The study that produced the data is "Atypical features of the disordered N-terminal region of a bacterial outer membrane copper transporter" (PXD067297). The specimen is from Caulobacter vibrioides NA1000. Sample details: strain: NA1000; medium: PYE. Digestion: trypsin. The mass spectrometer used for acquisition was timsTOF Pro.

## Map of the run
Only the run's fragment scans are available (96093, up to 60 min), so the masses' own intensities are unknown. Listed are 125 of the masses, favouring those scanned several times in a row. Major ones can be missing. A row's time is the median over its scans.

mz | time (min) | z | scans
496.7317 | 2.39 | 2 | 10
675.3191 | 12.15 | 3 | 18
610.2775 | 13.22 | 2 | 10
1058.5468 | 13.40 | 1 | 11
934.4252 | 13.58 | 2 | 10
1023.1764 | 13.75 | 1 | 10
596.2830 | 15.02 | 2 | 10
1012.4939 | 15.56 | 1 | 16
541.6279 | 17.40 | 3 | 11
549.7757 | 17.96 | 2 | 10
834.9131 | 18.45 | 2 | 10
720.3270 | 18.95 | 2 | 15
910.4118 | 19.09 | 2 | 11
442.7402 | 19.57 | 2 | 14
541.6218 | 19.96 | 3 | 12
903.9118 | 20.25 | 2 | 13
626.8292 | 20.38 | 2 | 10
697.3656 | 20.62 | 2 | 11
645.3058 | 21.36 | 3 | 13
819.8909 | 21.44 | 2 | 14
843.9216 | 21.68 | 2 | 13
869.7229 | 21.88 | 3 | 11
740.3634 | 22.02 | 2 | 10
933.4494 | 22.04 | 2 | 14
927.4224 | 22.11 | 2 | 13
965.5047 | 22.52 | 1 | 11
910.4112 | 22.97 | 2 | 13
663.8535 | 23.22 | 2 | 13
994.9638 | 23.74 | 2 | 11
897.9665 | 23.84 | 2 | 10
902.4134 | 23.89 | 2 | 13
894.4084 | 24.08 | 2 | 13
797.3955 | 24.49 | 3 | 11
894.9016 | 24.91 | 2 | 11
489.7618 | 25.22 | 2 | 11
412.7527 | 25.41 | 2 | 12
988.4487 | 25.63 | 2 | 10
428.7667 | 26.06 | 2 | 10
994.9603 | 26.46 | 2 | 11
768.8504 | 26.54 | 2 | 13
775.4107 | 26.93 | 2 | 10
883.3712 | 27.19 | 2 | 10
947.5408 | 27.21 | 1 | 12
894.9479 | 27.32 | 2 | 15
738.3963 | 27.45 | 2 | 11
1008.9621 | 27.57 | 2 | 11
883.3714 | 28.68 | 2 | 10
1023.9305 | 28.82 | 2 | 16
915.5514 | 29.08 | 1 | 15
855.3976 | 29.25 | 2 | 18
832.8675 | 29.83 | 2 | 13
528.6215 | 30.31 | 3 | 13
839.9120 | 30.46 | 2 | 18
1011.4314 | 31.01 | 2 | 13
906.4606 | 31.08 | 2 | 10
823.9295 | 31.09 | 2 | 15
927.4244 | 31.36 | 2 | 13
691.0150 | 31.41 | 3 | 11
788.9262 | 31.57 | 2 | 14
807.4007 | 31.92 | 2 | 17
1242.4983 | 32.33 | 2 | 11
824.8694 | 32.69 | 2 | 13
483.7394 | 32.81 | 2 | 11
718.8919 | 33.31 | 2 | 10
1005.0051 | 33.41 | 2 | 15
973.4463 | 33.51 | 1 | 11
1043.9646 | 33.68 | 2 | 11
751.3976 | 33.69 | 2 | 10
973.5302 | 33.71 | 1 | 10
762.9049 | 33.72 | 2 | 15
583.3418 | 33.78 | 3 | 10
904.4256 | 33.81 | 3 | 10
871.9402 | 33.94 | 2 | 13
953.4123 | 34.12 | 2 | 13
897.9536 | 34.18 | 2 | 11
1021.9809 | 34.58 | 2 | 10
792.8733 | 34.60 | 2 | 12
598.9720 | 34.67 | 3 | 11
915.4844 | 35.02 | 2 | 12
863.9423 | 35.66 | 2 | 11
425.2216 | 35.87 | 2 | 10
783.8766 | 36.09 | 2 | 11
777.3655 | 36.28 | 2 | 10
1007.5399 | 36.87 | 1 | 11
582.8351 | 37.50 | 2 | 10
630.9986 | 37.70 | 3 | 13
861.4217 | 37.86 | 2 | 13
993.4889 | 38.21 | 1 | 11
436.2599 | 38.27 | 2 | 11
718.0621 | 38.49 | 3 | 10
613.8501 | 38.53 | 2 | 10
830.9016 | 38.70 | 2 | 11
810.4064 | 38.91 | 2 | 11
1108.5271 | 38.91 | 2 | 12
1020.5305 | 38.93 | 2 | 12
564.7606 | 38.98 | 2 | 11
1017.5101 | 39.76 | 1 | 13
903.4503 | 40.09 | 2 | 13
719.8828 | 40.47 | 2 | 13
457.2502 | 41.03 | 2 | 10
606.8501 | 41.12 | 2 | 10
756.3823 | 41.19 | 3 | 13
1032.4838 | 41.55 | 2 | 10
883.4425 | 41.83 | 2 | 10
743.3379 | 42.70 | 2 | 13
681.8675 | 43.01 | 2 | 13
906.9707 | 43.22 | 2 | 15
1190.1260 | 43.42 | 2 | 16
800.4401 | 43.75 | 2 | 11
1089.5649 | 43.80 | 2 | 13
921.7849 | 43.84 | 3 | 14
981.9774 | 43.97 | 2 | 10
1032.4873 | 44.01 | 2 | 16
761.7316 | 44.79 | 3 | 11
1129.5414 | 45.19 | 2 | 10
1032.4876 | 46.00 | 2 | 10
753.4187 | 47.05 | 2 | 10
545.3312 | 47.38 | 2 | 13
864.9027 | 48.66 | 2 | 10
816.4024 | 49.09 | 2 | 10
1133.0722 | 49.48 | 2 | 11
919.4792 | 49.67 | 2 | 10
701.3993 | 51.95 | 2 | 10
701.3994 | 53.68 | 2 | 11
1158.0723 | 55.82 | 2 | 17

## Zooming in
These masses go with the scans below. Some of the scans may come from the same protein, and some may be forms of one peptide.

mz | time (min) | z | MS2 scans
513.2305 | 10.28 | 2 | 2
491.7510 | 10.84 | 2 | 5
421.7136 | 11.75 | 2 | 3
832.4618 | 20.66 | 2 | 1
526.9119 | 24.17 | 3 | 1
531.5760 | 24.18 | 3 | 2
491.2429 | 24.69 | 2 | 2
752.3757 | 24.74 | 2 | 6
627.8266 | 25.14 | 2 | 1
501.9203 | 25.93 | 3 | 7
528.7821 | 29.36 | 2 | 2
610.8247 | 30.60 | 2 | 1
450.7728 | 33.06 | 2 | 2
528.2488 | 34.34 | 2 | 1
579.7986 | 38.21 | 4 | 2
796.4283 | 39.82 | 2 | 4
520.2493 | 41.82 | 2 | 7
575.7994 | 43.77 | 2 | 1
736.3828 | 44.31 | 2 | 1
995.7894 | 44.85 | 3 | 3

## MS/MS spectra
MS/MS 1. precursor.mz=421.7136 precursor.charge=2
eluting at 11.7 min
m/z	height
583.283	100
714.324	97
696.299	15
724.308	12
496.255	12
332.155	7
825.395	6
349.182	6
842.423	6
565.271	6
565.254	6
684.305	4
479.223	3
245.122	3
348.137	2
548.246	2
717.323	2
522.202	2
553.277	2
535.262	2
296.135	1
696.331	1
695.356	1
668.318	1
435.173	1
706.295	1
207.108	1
Fragment annotation: 349.182 is y3 | 496.255 is y4 | 583.283 is y5 | 714.324 is y6 | 668.318 is b6 | 245.122 is y2-17 | 332.155 is y3-17 | 479.223 is y4-17 | 565.271 is y5-18 | 842.423 is prec
Leading candidate: KMSFSSR (99%)

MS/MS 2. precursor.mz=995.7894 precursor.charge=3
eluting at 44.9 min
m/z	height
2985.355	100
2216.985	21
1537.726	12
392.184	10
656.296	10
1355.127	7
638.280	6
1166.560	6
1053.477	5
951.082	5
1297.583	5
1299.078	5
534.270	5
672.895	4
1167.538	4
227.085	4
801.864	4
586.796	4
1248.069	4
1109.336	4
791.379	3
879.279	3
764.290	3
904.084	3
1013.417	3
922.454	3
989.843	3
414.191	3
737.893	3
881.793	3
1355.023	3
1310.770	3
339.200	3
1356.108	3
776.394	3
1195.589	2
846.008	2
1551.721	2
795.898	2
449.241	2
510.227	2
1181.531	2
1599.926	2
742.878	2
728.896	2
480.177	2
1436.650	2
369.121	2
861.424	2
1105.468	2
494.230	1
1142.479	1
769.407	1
Fragment annotation: 534.270 is y4 | 776.394 is y6 | 922.454 is y15^2 | 2216.985 is y18 | 1297.583 is y21^2 | 1355.127 is y22^2 | 1436.650 is y23^2 | 392.184 is b3 | 656.296 is b5 | 1142.479 is b9 | 1105.468 is b18^2 | 638.280 is b5-18 | 2985.355 is prec
Leading candidate: IYDTYIDEEELQAC[Carbamidomethyl]DHTILEIC[Carbamidomethyl]NK (90%)

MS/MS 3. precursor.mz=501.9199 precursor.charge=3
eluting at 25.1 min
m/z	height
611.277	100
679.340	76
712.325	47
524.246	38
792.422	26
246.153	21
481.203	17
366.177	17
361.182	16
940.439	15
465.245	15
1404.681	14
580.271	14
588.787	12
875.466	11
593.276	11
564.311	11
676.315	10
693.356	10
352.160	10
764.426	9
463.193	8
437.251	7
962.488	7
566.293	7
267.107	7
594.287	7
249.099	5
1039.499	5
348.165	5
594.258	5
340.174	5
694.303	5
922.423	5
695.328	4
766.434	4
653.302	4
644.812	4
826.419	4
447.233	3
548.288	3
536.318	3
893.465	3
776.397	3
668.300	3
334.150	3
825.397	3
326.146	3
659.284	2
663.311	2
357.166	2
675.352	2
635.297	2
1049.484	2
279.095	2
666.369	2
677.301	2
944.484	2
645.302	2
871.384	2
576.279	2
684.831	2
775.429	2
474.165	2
Fragment annotation: 246.153 is y2 | 361.182 is y3 | 524.246 is y4 | 611.277 is y5 | 712.325 is y6 | 825.397 is y7 | 940.439 is y8 | 1039.499 is y9 | 588.787 is y10^2 | 653.302 is y11^2 | 1404.681 is y12 | 465.245 is b4 | 564.311 is b5 | 679.340 is b6 | 340.174 is b6^2 | 792.422 is b7 | 893.465 is b8 | 447.233 is b8^2 | 593.276 is y5-18 | 594.258 is y5-17 | 694.303 is y6-18 | 922.423 is y8-18 | 580.271 is y10-17^2 | 875.466 is b8-18 | 962.488 is b9-18 | 437.251 is a4 | 536.318 is a5 | 764.426 is a7 | 249.099 is internal EH-18 | 267.107 is internal EH | 279.095 is internal YD | 348.165 is internal VEH-18 | 352.160 is internal HVD | 366.177 is internal VEH | 481.203 is internal EHVD
Leading candidate: VVEHVDITSYDAR (99%)

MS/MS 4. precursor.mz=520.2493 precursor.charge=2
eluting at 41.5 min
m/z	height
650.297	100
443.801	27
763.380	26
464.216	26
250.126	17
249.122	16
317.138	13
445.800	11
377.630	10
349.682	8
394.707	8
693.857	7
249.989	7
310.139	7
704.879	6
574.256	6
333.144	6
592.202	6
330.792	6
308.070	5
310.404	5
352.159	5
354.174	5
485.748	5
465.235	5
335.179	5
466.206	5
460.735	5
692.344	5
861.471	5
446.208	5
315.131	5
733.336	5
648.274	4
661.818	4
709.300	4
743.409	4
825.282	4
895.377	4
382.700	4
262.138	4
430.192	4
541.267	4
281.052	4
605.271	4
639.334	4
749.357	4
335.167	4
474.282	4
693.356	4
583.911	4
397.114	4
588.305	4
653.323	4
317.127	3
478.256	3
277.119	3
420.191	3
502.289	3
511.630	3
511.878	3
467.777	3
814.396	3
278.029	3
Fragment annotation: 335.179 is y3 | 464.216 is y4 | 650.297 is y5 | 763.380 is y6 | 277.119 is b2 | 446.208 is y4-18 | 317.138 is y5-17^2 | 249.122 is a2
Leading candidate: EFIWEMGK (98%)

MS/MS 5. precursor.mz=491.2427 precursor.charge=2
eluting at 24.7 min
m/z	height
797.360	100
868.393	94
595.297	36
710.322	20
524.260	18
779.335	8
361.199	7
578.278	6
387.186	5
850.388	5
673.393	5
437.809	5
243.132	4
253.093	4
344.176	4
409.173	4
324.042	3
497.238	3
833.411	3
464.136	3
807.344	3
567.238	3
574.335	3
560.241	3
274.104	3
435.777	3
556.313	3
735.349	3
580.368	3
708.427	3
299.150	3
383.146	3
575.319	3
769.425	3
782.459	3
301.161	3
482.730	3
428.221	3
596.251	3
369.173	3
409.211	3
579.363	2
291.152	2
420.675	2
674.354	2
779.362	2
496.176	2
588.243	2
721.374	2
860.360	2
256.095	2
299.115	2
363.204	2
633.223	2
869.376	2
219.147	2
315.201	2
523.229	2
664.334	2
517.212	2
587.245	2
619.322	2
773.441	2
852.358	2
Fragment annotation: 361.199 is y2 | 524.260 is y3 | 595.297 is y4 | 710.322 is y5 | 797.360 is y6 | 868.393 is y7 | 387.186 is b4 | 850.388 is y7-18 | 369.173 is b4-18 | 482.730 is prec-17^2 | 274.104 is internal ASD
Leading candidate: IASDAYWR (99%)

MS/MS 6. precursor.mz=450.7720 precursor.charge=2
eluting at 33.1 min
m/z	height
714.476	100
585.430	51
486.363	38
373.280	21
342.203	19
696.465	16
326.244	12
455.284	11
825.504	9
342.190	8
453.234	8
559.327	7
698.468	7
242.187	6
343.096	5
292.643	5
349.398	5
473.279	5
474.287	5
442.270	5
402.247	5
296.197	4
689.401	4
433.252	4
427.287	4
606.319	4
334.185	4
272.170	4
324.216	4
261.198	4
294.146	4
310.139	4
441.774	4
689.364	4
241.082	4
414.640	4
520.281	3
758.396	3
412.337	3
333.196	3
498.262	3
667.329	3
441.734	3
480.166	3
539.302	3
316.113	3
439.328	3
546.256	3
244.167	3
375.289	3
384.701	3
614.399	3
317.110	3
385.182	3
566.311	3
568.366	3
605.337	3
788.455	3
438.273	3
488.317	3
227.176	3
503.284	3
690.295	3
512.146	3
Fragment annotation: 373.280 is y3 | 486.363 is y4 | 585.430 is y5 | 714.476 is y6 | 316.113 is b3 | 242.187 is y2-18 | 696.465 is y6-18 | 825.504 is y7-18 | 227.176 is internal LL | 326.244 is internal VLL | 342.203 is internal EVL | 439.328 is internal VLLI | 455.284 is internal EVLL
Leading candidate: GEEVLLIK (98%)

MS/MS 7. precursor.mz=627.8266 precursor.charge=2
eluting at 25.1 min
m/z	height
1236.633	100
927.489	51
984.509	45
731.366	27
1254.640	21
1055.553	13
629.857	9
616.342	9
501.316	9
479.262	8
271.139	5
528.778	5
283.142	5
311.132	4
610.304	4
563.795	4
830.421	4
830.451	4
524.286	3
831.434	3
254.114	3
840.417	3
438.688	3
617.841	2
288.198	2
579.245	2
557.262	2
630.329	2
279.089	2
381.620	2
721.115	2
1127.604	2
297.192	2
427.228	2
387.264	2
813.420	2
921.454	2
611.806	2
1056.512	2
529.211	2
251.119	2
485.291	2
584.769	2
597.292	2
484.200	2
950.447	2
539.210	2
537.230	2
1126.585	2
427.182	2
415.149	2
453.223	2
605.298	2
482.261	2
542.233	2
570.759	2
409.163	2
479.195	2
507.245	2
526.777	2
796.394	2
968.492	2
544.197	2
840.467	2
Fragment annotation: 288.198 is y2 | 387.264 is y3 | 501.316 is y4 | 616.342 is y5 | 731.366 is y6 | 830.451 is y7 | 927.489 is y8 | 984.509 is y9 | 1055.553 is y10 | 1126.585 is y11 | 563.795 is y11^2 | 271.139 is b3 | 524.286 is b6 | 813.420 is y7-17 | 254.114 is b3-17 | 311.132 is b4-17 | 1254.640 is prec | 427.182 is internal PVDD
Leading candidate: QAAGPVDDNVLR (99%)

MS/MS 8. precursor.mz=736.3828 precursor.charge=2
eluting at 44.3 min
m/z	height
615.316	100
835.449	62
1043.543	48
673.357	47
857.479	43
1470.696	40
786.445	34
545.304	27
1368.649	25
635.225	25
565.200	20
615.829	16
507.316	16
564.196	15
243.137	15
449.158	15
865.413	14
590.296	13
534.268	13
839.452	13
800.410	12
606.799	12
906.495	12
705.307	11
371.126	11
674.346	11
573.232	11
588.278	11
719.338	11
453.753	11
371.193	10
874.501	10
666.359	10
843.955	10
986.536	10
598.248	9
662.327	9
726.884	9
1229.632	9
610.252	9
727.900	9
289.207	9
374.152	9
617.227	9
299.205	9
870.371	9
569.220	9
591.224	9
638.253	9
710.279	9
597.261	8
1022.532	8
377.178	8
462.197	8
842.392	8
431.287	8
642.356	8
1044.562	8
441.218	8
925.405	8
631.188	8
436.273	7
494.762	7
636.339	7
Fragment annotation: 545.304 is y5 | 673.357 is y6 | 786.445 is y7 | 857.479 is y8 | 986.536 is y9 | 1043.543 is y10 | 1229.632 is y11 | 615.316 is y11^2 | 243.137 is b2 | 606.799 is y11-17^2 | 597.261 is b5-18 | 371.193 is internal GEAL
Leading candidate: LEWGEALQDAALR (99%)

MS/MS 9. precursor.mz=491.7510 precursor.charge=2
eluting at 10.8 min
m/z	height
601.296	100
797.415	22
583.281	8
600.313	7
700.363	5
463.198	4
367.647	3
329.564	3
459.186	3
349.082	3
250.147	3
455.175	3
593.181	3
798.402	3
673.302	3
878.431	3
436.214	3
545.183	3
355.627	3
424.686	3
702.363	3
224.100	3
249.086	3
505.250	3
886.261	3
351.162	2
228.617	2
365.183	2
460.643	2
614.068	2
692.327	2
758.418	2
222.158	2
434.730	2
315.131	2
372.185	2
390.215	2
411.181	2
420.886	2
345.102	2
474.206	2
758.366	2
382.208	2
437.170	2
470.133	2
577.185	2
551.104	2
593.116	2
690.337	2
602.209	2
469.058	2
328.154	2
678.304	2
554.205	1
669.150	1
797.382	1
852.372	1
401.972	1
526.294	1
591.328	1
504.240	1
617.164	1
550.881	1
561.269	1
Fragment annotation: 504.240 is y4 | 601.296 is y5 | 700.363 is y6 | 797.415 is y7 | 434.730 is y8^2 | 382.208 is b4 | 372.185 is y3-17 | 365.183 is b4-17
Leading candidate: NAPVPN[Deamidated]NQK (80%); alternatively NAPVPNNQ[Deamidated]K (10%); alternatively NAPVPNN[Deamidated]QK (5%)
These differ only in where the modification sits.

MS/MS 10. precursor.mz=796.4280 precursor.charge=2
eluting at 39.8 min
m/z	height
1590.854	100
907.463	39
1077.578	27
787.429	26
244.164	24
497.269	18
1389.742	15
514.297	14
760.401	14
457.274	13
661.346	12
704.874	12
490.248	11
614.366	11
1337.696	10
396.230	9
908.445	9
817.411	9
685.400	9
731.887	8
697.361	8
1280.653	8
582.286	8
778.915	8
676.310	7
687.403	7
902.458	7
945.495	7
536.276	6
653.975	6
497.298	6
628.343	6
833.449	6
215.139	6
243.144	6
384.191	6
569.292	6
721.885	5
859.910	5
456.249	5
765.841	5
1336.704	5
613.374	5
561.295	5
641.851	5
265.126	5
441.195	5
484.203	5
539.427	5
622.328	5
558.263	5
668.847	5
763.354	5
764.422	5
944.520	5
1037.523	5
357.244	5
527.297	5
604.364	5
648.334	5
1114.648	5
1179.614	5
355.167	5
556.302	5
Fragment annotation: 244.164 is y2 | 457.274 is y5 | 514.297 is y6 | 613.374 is y7 | 760.401 is y8 | 907.463 is y9 | 1077.578 is y11 | 1336.704 is y14 | 668.847 is y14^2 | 685.400 is b8 | 1389.742 is y15-18 | 396.230 is b5-18 | 497.269 is b6-18 | 787.429 is prec-18^2
Leading candidate: IAAGTTGLFM[Oxidation]VGGGVPK (99%)

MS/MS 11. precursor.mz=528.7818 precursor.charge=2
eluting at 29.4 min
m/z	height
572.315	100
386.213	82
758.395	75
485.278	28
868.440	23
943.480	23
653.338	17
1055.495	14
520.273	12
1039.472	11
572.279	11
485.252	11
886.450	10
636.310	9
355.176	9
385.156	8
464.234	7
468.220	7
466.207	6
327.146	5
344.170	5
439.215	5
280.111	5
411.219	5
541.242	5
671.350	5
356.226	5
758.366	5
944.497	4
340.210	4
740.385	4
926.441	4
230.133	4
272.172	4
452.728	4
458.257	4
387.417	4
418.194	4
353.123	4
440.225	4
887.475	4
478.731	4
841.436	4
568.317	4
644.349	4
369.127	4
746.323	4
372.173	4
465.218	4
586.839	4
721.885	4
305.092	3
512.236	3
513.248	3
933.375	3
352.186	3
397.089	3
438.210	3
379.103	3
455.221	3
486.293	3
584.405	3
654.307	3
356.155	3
Fragment annotation: 386.213 is y4 | 485.278 is y5 | 572.315 is y6 | 758.395 is y7 | 886.450 is y8 | 943.480 is y9 | 485.252 is b4 | 572.279 is b5 | 671.350 is b6 | 740.385 is y7-18 | 868.440 is y8-18 | 926.441 is y9-17 | 468.220 is b4-17 | 653.338 is b6-18 | 520.273 is prec-17^2
Leading candidate: LGQWSVPGGR (99%)

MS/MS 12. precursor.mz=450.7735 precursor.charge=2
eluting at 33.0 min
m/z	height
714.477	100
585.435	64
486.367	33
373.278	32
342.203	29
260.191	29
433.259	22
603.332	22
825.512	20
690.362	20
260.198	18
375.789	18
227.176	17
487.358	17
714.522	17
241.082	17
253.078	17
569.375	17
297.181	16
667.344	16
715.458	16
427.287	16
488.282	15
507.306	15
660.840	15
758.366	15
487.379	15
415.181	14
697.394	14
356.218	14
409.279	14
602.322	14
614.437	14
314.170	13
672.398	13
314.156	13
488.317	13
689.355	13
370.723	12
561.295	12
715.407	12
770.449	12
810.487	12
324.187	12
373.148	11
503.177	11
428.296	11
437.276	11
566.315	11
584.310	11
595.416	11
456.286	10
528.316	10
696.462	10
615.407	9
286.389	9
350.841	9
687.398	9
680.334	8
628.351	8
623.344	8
Same precursor as scan 6 and at about the same time. Recurring here: scan 6's y3, y4, y5 and y6.
Fragment annotation: 260.198 is y2 | 373.278 is y3 | 486.367 is y4 | 585.435 is y5 | 714.477 is y6 | 415.181 is b4 | 696.462 is y6-18 | 825.512 is y7-18 | 623.344 is b6-18 | 342.203 is internal EVL
Leading candidate: GEEVLLIK (99%)

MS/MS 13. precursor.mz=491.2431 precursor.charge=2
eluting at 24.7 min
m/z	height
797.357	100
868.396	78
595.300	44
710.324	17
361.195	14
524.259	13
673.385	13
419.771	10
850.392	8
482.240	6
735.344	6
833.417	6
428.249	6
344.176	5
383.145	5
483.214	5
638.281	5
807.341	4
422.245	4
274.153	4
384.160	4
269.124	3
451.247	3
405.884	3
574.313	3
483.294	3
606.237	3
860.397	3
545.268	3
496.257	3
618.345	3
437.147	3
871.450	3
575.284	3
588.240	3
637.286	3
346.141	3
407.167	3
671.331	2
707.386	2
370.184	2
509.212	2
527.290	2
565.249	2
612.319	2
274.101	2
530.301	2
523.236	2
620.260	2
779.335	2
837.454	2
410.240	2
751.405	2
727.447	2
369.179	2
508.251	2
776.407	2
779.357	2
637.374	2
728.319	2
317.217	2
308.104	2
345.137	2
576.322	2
Same precursor as scan 5 and at about the same time. Shared peaks include that scan's y2, y3, y4, y5, y6 and y7.
Fragment annotation: 361.195 is y2 | 524.259 is y3 | 595.300 is y4 | 710.324 is y5 | 797.357 is y6 | 868.396 is y7 | 344.176 is y2-17 | 779.357 is y6-18 | 850.392 is y7-18 | 369.179 is b4-18 | 482.240 is prec-18^2 | 274.101 is internal ASD | 345.137 is internal ASDA
Leading candidate: IASDAYWR (99%)

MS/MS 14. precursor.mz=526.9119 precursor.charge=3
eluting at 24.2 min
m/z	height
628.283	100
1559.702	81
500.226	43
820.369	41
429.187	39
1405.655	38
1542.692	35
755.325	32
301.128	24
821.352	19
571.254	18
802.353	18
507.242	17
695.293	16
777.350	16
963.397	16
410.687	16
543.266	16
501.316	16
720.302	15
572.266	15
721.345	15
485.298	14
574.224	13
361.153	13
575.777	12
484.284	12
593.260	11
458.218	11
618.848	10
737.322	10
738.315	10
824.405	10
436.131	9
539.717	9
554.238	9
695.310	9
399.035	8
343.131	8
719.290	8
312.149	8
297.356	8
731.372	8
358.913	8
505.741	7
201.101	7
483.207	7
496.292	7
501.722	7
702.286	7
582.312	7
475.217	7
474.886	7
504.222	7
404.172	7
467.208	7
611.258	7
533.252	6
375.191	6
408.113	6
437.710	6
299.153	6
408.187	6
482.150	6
Fragment annotation: 501.316 is y4 | 755.325 is y6 | 575.777 is y11^2 | 721.345 is y13^2 | 301.128 is b2 | 429.187 is b3 | 500.226 is b4 | 571.254 is b5 | 628.283 is b6 | 824.405 is b8 | 963.397 is b9 | 539.717 is b10^2 | 484.284 is y4-17 | 737.322 is y6-18 | 483.207 is b4-17 | 554.238 is b5-17 | 611.258 is b6-17 | 543.266 is a5
Leading candidate: HYQAAGPVDDNVLR plus an aluminium ion in place of three protons (+23.958 Da), site not determined (90%)

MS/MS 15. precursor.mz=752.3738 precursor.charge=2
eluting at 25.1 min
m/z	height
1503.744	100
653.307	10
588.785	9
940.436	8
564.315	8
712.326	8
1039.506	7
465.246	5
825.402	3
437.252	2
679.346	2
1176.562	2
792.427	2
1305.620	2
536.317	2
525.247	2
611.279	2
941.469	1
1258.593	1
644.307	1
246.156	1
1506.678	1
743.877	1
Same neutral mass as scan 3, at another charge and at about the same time. Shared peaks include that scan's y2, y5, y6, y7, y8, y9, y10^2 and y11^2.
Fragment annotation: 246.156 is y2 | 611.279 is y5 | 712.326 is y6 | 825.402 is y7 | 940.436 is y8 | 1039.506 is y9 | 1176.562 is y10 | 588.785 is y10^2 | 1305.620 is y11 | 653.307 is y11^2 | 465.246 is b4 | 564.315 is b5 | 679.346 is b6 | 792.427 is b7 | 1258.593 is b11 | 644.307 is y11-18^2 | 437.252 is a4 | 536.317 is a5 | 1503.744 is prec
Leading candidate: VVEHVDITSYDAR (99%)

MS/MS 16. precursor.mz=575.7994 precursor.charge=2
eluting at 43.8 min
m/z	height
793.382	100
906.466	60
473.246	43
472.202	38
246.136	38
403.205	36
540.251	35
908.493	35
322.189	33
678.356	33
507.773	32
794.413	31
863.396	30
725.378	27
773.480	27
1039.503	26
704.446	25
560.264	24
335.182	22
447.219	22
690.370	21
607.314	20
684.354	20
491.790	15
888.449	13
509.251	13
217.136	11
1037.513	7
Fragment annotation: 322.189 is y2 | 607.314 is y5 | 678.356 is y6 | 793.382 is y7 | 906.466 is y8 | 1037.513 is y9 | 473.246 is b4 | 888.449 is y8-18 | 217.136 is a2
Leading candidate: LMIDAVADFR (99%)

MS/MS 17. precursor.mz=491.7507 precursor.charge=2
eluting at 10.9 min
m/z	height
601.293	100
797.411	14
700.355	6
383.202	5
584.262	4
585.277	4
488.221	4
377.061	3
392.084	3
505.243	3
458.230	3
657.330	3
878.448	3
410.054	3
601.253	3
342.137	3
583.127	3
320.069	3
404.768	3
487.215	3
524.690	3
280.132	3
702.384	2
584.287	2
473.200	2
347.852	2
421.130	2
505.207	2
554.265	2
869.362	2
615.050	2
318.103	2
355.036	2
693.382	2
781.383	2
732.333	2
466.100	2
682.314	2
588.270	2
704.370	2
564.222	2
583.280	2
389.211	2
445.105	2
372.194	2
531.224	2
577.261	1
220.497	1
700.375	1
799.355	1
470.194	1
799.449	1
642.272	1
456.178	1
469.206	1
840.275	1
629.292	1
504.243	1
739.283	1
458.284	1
Fragment annotation: 389.211 is y3 | 504.243 is y4 | 601.293 is y5 | 700.355 is y6 | 797.411 is y7 | 372.194 is y3-17 | 487.215 is y4-17 | 584.262 is y5-17 | 577.261 is b6-17
Leading candidate: NAPVPN[Deamidated]NQK (85%); alternatively NAPVPNNQ[Deamidated]K (10%)
These differ only in where the modification sits.

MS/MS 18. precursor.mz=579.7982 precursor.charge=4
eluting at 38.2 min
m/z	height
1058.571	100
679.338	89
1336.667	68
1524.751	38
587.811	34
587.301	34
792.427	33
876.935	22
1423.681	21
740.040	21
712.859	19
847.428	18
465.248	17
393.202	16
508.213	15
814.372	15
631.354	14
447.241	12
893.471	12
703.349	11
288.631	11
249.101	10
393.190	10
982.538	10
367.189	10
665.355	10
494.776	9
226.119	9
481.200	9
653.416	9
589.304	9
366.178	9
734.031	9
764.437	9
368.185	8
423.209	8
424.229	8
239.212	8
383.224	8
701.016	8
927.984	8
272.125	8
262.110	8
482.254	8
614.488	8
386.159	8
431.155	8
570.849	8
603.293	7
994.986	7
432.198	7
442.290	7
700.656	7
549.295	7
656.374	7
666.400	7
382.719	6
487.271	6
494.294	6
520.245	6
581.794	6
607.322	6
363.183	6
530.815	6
Relative to scan 3, this peptide measures about 812.43 Da heavier. The peaks in common include scan 3's b4, b6, b7, b8 and b8^2. Moved by the same mass, divided by the ion's charge: scan 3's y2 to 1058.571 (y9 here), y4 to 1336.667 (y11 here), y5 to 1423.681 (y12 here), y6 to 1524.751 (y13 here), y10^2 to 994.986 (y17^2 here).
Fragment annotation: 393.190 is y3 | 508.213 is y4 | 1058.571 is y9 | 587.301 is y10^2 | 1336.667 is y11 | 1423.681 is y12 | 1524.751 is y13 | 876.935 is y15^2 | 994.986 is y17^2 | 465.248 is b4 | 679.338 is b6 | 792.427 is b7 | 893.471 is b8 | 447.241 is b8^2 | 603.293 is y5-18 | 703.349 is y12-18^2 | 366.178 is internal VEH | 481.200 is internal EHVD
Leading candidate: VVEHVDITSYDARPIIDSMR (99%)

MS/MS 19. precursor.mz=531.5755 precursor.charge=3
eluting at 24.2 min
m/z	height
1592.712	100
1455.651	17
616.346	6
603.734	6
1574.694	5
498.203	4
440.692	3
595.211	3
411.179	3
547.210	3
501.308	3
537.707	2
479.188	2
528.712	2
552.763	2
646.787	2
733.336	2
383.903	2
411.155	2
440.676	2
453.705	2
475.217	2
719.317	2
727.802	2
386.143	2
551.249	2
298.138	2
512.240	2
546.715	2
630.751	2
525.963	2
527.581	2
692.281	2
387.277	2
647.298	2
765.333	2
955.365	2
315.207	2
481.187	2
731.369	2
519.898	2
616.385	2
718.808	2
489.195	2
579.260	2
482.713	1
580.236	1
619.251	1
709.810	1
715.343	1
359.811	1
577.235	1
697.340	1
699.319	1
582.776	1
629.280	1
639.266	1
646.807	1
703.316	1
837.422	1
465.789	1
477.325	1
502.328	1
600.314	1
Compared with scan 14, the neutral mass is about 13.99 Da heavier. The peaks in common include that scan's y4. Moved by the same mass, divided by the ion's charge: scan 14's b10^2 to 546.715, y11^2 to 582.776.
Fragment annotation: 387.277 is y3 | 501.308 is y4 | 616.346 is y5 | 582.776 is y11^2 | 646.807 is y12^2 | 1455.651 is y13 | 489.195 is b9^2 | 546.715 is b10^2 | 603.734 is b11^2 | 709.810 is b13^2 | 719.317 is y13-18^2 | 411.179 is b3-18 | 537.707 is b10-18^2 | 595.211 is b11-17^2
Leading candidate: HYQAAGPVDDNVLR with a calcium ion in place of two protons (+37.947 Da) (unlocalised) (90%)

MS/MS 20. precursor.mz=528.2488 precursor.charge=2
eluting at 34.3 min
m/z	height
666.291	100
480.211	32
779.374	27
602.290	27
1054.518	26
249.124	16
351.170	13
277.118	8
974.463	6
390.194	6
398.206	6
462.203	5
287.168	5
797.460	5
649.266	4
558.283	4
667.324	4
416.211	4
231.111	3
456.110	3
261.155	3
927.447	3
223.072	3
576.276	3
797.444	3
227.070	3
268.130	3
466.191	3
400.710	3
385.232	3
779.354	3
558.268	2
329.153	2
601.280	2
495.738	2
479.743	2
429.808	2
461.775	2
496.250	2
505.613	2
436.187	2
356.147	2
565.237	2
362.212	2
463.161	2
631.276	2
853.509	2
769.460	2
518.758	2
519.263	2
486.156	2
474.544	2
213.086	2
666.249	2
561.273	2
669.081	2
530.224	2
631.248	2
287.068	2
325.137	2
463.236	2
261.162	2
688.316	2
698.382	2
Against scan 4, this peptide measures about 16.00 Da heavier. Shared peaks include that scan's b2. Moved by the same mass: that scan's y3 to 351.170, y4 to 480.211, y5 to 666.291, y6 to 779.374.
Fragment annotation: 351.170 is y3 | 480.211 is y4 | 666.291 is y5 | 779.374 is y6 | 390.194 is y6^2 | 277.118 is b2 | 576.276 is b4 | 416.211 is y4-64 | 462.203 is y4-18 | 602.290 is y5-64 | 649.266 is y5-17 | 325.137 is y5-17^2 | 558.268 is b4-18 | 249.124 is a2 | 362.212 is a3 | 496.250 is prec-64^2 | 463.161 is internal WEM[Oxidation]
Leading candidate: EFIWEM[Oxidation]GK (99%)

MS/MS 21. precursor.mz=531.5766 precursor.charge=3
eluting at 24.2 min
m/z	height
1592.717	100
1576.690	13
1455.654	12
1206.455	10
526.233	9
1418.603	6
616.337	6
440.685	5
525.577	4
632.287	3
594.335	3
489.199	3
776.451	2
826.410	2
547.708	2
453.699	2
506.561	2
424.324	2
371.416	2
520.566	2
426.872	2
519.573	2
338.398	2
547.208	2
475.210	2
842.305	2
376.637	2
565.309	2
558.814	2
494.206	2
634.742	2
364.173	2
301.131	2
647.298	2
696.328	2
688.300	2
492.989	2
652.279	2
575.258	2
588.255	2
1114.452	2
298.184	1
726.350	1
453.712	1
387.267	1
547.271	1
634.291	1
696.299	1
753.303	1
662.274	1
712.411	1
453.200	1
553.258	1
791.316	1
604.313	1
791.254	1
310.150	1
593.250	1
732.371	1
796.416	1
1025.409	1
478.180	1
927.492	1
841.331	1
The same neutral mass and time as scan 19, whose b9^2, y3, y5 and y13 recur. So it is probably the same peptide, though this scan can't settle it alone.
Fragment annotation: -
Leading candidate: unassigned

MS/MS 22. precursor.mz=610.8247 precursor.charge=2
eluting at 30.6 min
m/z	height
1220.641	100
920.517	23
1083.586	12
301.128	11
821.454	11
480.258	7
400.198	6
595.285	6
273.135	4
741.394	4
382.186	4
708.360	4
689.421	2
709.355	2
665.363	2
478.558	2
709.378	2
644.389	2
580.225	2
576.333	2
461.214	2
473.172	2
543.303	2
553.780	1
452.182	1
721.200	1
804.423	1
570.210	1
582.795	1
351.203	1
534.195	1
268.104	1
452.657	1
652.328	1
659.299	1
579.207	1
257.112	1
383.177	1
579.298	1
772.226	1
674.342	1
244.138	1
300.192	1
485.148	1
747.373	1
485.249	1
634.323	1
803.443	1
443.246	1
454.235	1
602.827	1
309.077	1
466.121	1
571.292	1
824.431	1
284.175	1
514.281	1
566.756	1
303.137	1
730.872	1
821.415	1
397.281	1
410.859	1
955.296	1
Fragment annotation: 480.258 is y4 | 595.285 is y5 | 708.360 is y6 | 821.454 is y7 | 920.517 is y8 | 1083.586 is y9 | 301.128 is b2 | 400.198 is b3 | 741.394 is b6 | 803.443 is y7-18 | 804.423 is y7-17 | 382.186 is b3-18 | 273.135 is a2 | 1220.641 is prec
Leading candidate: HYVLIDYAAR (99%)

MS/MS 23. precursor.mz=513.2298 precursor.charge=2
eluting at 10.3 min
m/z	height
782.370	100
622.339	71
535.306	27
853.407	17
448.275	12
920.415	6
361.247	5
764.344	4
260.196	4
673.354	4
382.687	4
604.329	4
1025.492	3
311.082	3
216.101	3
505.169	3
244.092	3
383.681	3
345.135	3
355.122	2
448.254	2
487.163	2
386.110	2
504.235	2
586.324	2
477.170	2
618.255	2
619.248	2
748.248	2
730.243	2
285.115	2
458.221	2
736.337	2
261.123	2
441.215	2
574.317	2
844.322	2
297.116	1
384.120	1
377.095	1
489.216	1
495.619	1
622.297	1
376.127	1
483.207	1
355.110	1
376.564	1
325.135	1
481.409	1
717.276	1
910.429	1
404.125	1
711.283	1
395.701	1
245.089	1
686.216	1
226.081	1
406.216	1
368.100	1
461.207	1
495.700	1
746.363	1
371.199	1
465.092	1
Fragment annotation: 260.196 is y2 | 361.247 is y3 | 448.275 is y4 | 535.306 is y5 | 622.339 is y6 | 782.370 is y7 | 853.407 is y8 | 910.429 is y9 | 244.092 is b3 | 404.125 is b4 | 604.329 is y6-18 | 382.687 is y7-18^2 | 226.081 is b3-18 | 386.110 is b4-18 | 748.248 is b8-18 | 376.127 is a4
Leading candidate: DGAC[Carbamidomethyl]SSSTLK (99%)

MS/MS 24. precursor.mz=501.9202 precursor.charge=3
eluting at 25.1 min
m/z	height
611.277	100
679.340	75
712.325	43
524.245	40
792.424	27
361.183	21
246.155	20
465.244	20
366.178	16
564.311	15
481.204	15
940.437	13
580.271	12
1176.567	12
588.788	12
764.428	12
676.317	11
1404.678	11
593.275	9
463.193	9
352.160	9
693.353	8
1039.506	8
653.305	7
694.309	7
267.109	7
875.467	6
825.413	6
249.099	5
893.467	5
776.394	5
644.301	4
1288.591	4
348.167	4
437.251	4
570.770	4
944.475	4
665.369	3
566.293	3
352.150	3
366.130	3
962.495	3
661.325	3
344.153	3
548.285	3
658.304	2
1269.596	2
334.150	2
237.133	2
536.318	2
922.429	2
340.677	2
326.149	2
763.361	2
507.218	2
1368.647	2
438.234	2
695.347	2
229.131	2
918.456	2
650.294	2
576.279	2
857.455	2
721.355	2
The same precursor as scan 3 and at about the same time. Shared peaks include scan 3's y5, y6, y7, y8, y9, y10^2, y11^2 and y12.
Fragment annotation: 246.155 is y2 | 361.183 is y3 | 524.245 is y4 | 611.277 is y5 | 712.325 is y6 | 825.413 is y7 | 940.437 is y8 | 1039.506 is y9 | 1176.567 is y10 | 588.788 is y10^2 | 653.305 is y11^2 | 1404.678 is y12 | 465.244 is b4 | 564.311 is b5 | 679.340 is b6 | 792.424 is b7 | 893.467 is b8 | 229.131 is y2-17 | 344.153 is y3-17 | 507.218 is y4-17 | 694.309 is y6-18 | 922.429 is y8-18 | 580.271 is y10-17^2 | 1288.591 is y11-17 | 644.301 is y11-18^2 | 661.325 is b6-18 | 875.467 is b8-18 | 438.234 is b8-18^2 | 962.495 is b9-18 | 437.251 is a4 | 536.318 is a5 | 764.428 is a7 | 237.133 is internal HV | 249.099 is internal EH-18 | 267.109 is internal EH | 348.167 is internal VEH-18 | 352.150 is internal TSY | 352.160 is internal HVD | 366.130 is internal SYD | 366.178 is internal VEH | 481.204 is internal EHVD
Leading candidate: VVEHVDITSYDAR (99%)

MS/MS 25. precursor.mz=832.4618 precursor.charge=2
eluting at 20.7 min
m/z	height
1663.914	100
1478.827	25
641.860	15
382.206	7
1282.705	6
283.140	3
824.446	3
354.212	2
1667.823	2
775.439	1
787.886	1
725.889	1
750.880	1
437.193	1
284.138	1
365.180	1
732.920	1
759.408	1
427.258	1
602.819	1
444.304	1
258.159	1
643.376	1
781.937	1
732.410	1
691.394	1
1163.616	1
Fragment annotation: 1282.705 is y11 | 641.860 is y11^2 | 691.394 is y12^2 | 1478.827 is y13 | 775.439 is y14^2 | 283.140 is b3 | 382.206 is b4 | 759.408 is b14^2 | 365.180 is b4-17 | 354.212 is a4 | 1663.914 is prec | 427.258 is internal AELL
Leading candidate: NAPVPNNQKAELLQK (90%)

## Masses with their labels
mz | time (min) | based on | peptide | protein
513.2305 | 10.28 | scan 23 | DGAC[Carbamidomethyl]SSSTLK | CC_0359
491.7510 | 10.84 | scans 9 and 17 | NAPVPN[Deamidated]NQK (site uncertain) | CC_0359
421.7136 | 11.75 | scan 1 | KMSFSSR | CC_0359
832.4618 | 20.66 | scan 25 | NAPVPNNQKAELLQK | CC_0359
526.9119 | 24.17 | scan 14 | HYQAAGPVDDNVLR with an aluminium ion in place of three protons (+23.958 Da) (unlocalised) | CC_0359
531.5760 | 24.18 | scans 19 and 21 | HYQAAGPVDDNVLR with a calcium ion in place of two protons (+37.947 Da) (unlocalised) | CC_0359
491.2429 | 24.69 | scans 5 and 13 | IASDAYWR | CC_0359
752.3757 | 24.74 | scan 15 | VVEHVDITSYDAR | CC_0359
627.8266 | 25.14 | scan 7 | QAAGPVDDNVLR | CC_0359
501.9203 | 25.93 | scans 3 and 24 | VVEHVDITSYDAR | CC_0359
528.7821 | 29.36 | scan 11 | LGQWSVPGGR | ADP-ribose pyrophosphatase, nudix family (A0A0H3CCE5)
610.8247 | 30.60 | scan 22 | HYVLIDYAAR | ADP-ribose pyrophosphatase, nudix family (A0A0H3CCE5)
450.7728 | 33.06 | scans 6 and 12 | GEEVLLIK | ADP-ribose pyrophosphatase, nudix family (A0A0H3CCE5)
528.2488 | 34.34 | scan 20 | EFIWEM[Oxidation]GK | CC_0359
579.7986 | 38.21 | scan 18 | VVEHVDITSYDARPIIDSMR | CC_0359
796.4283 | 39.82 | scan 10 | IAAGTTGLFM[Oxidation]VGGGVPK | CC_0359
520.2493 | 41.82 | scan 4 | EFIWEMGK | CC_0359
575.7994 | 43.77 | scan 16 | LMIDAVADFR | CC_0359
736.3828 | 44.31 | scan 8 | LEWGEALQDAALR | ADP-ribose pyrophosphatase, nudix family (A0A0H3CCE5)
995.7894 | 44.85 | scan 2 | IYDTYIDEEELQAC[Carbamidomethyl]DHTILEIC[Carbamidomethyl]NK | CC_0359

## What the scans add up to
- Scans 1, 2, 3, 4, 5, 7, 9, 10, 13, 14, 15, 16, 17, 18, 19, 20, 23, 24 and 25: 13 peptides of Deoxyhypusine synthase-like protein (CC_0359, Q9AB72). These scans cover residues 19-60, 129-142, 149-172, 182-189, 242-251, 258-274, 307-316 and 343-350 of its 367 residues.
- Scans 6, 8, 11, 12 and 22: 4 peptides of ADP-ribose pyrophosphatase, nudix family (CCNA_03493, A0A0H3CCE5). These scans cover residues 15-22, 29-51 and 85-94 of its 143 residues.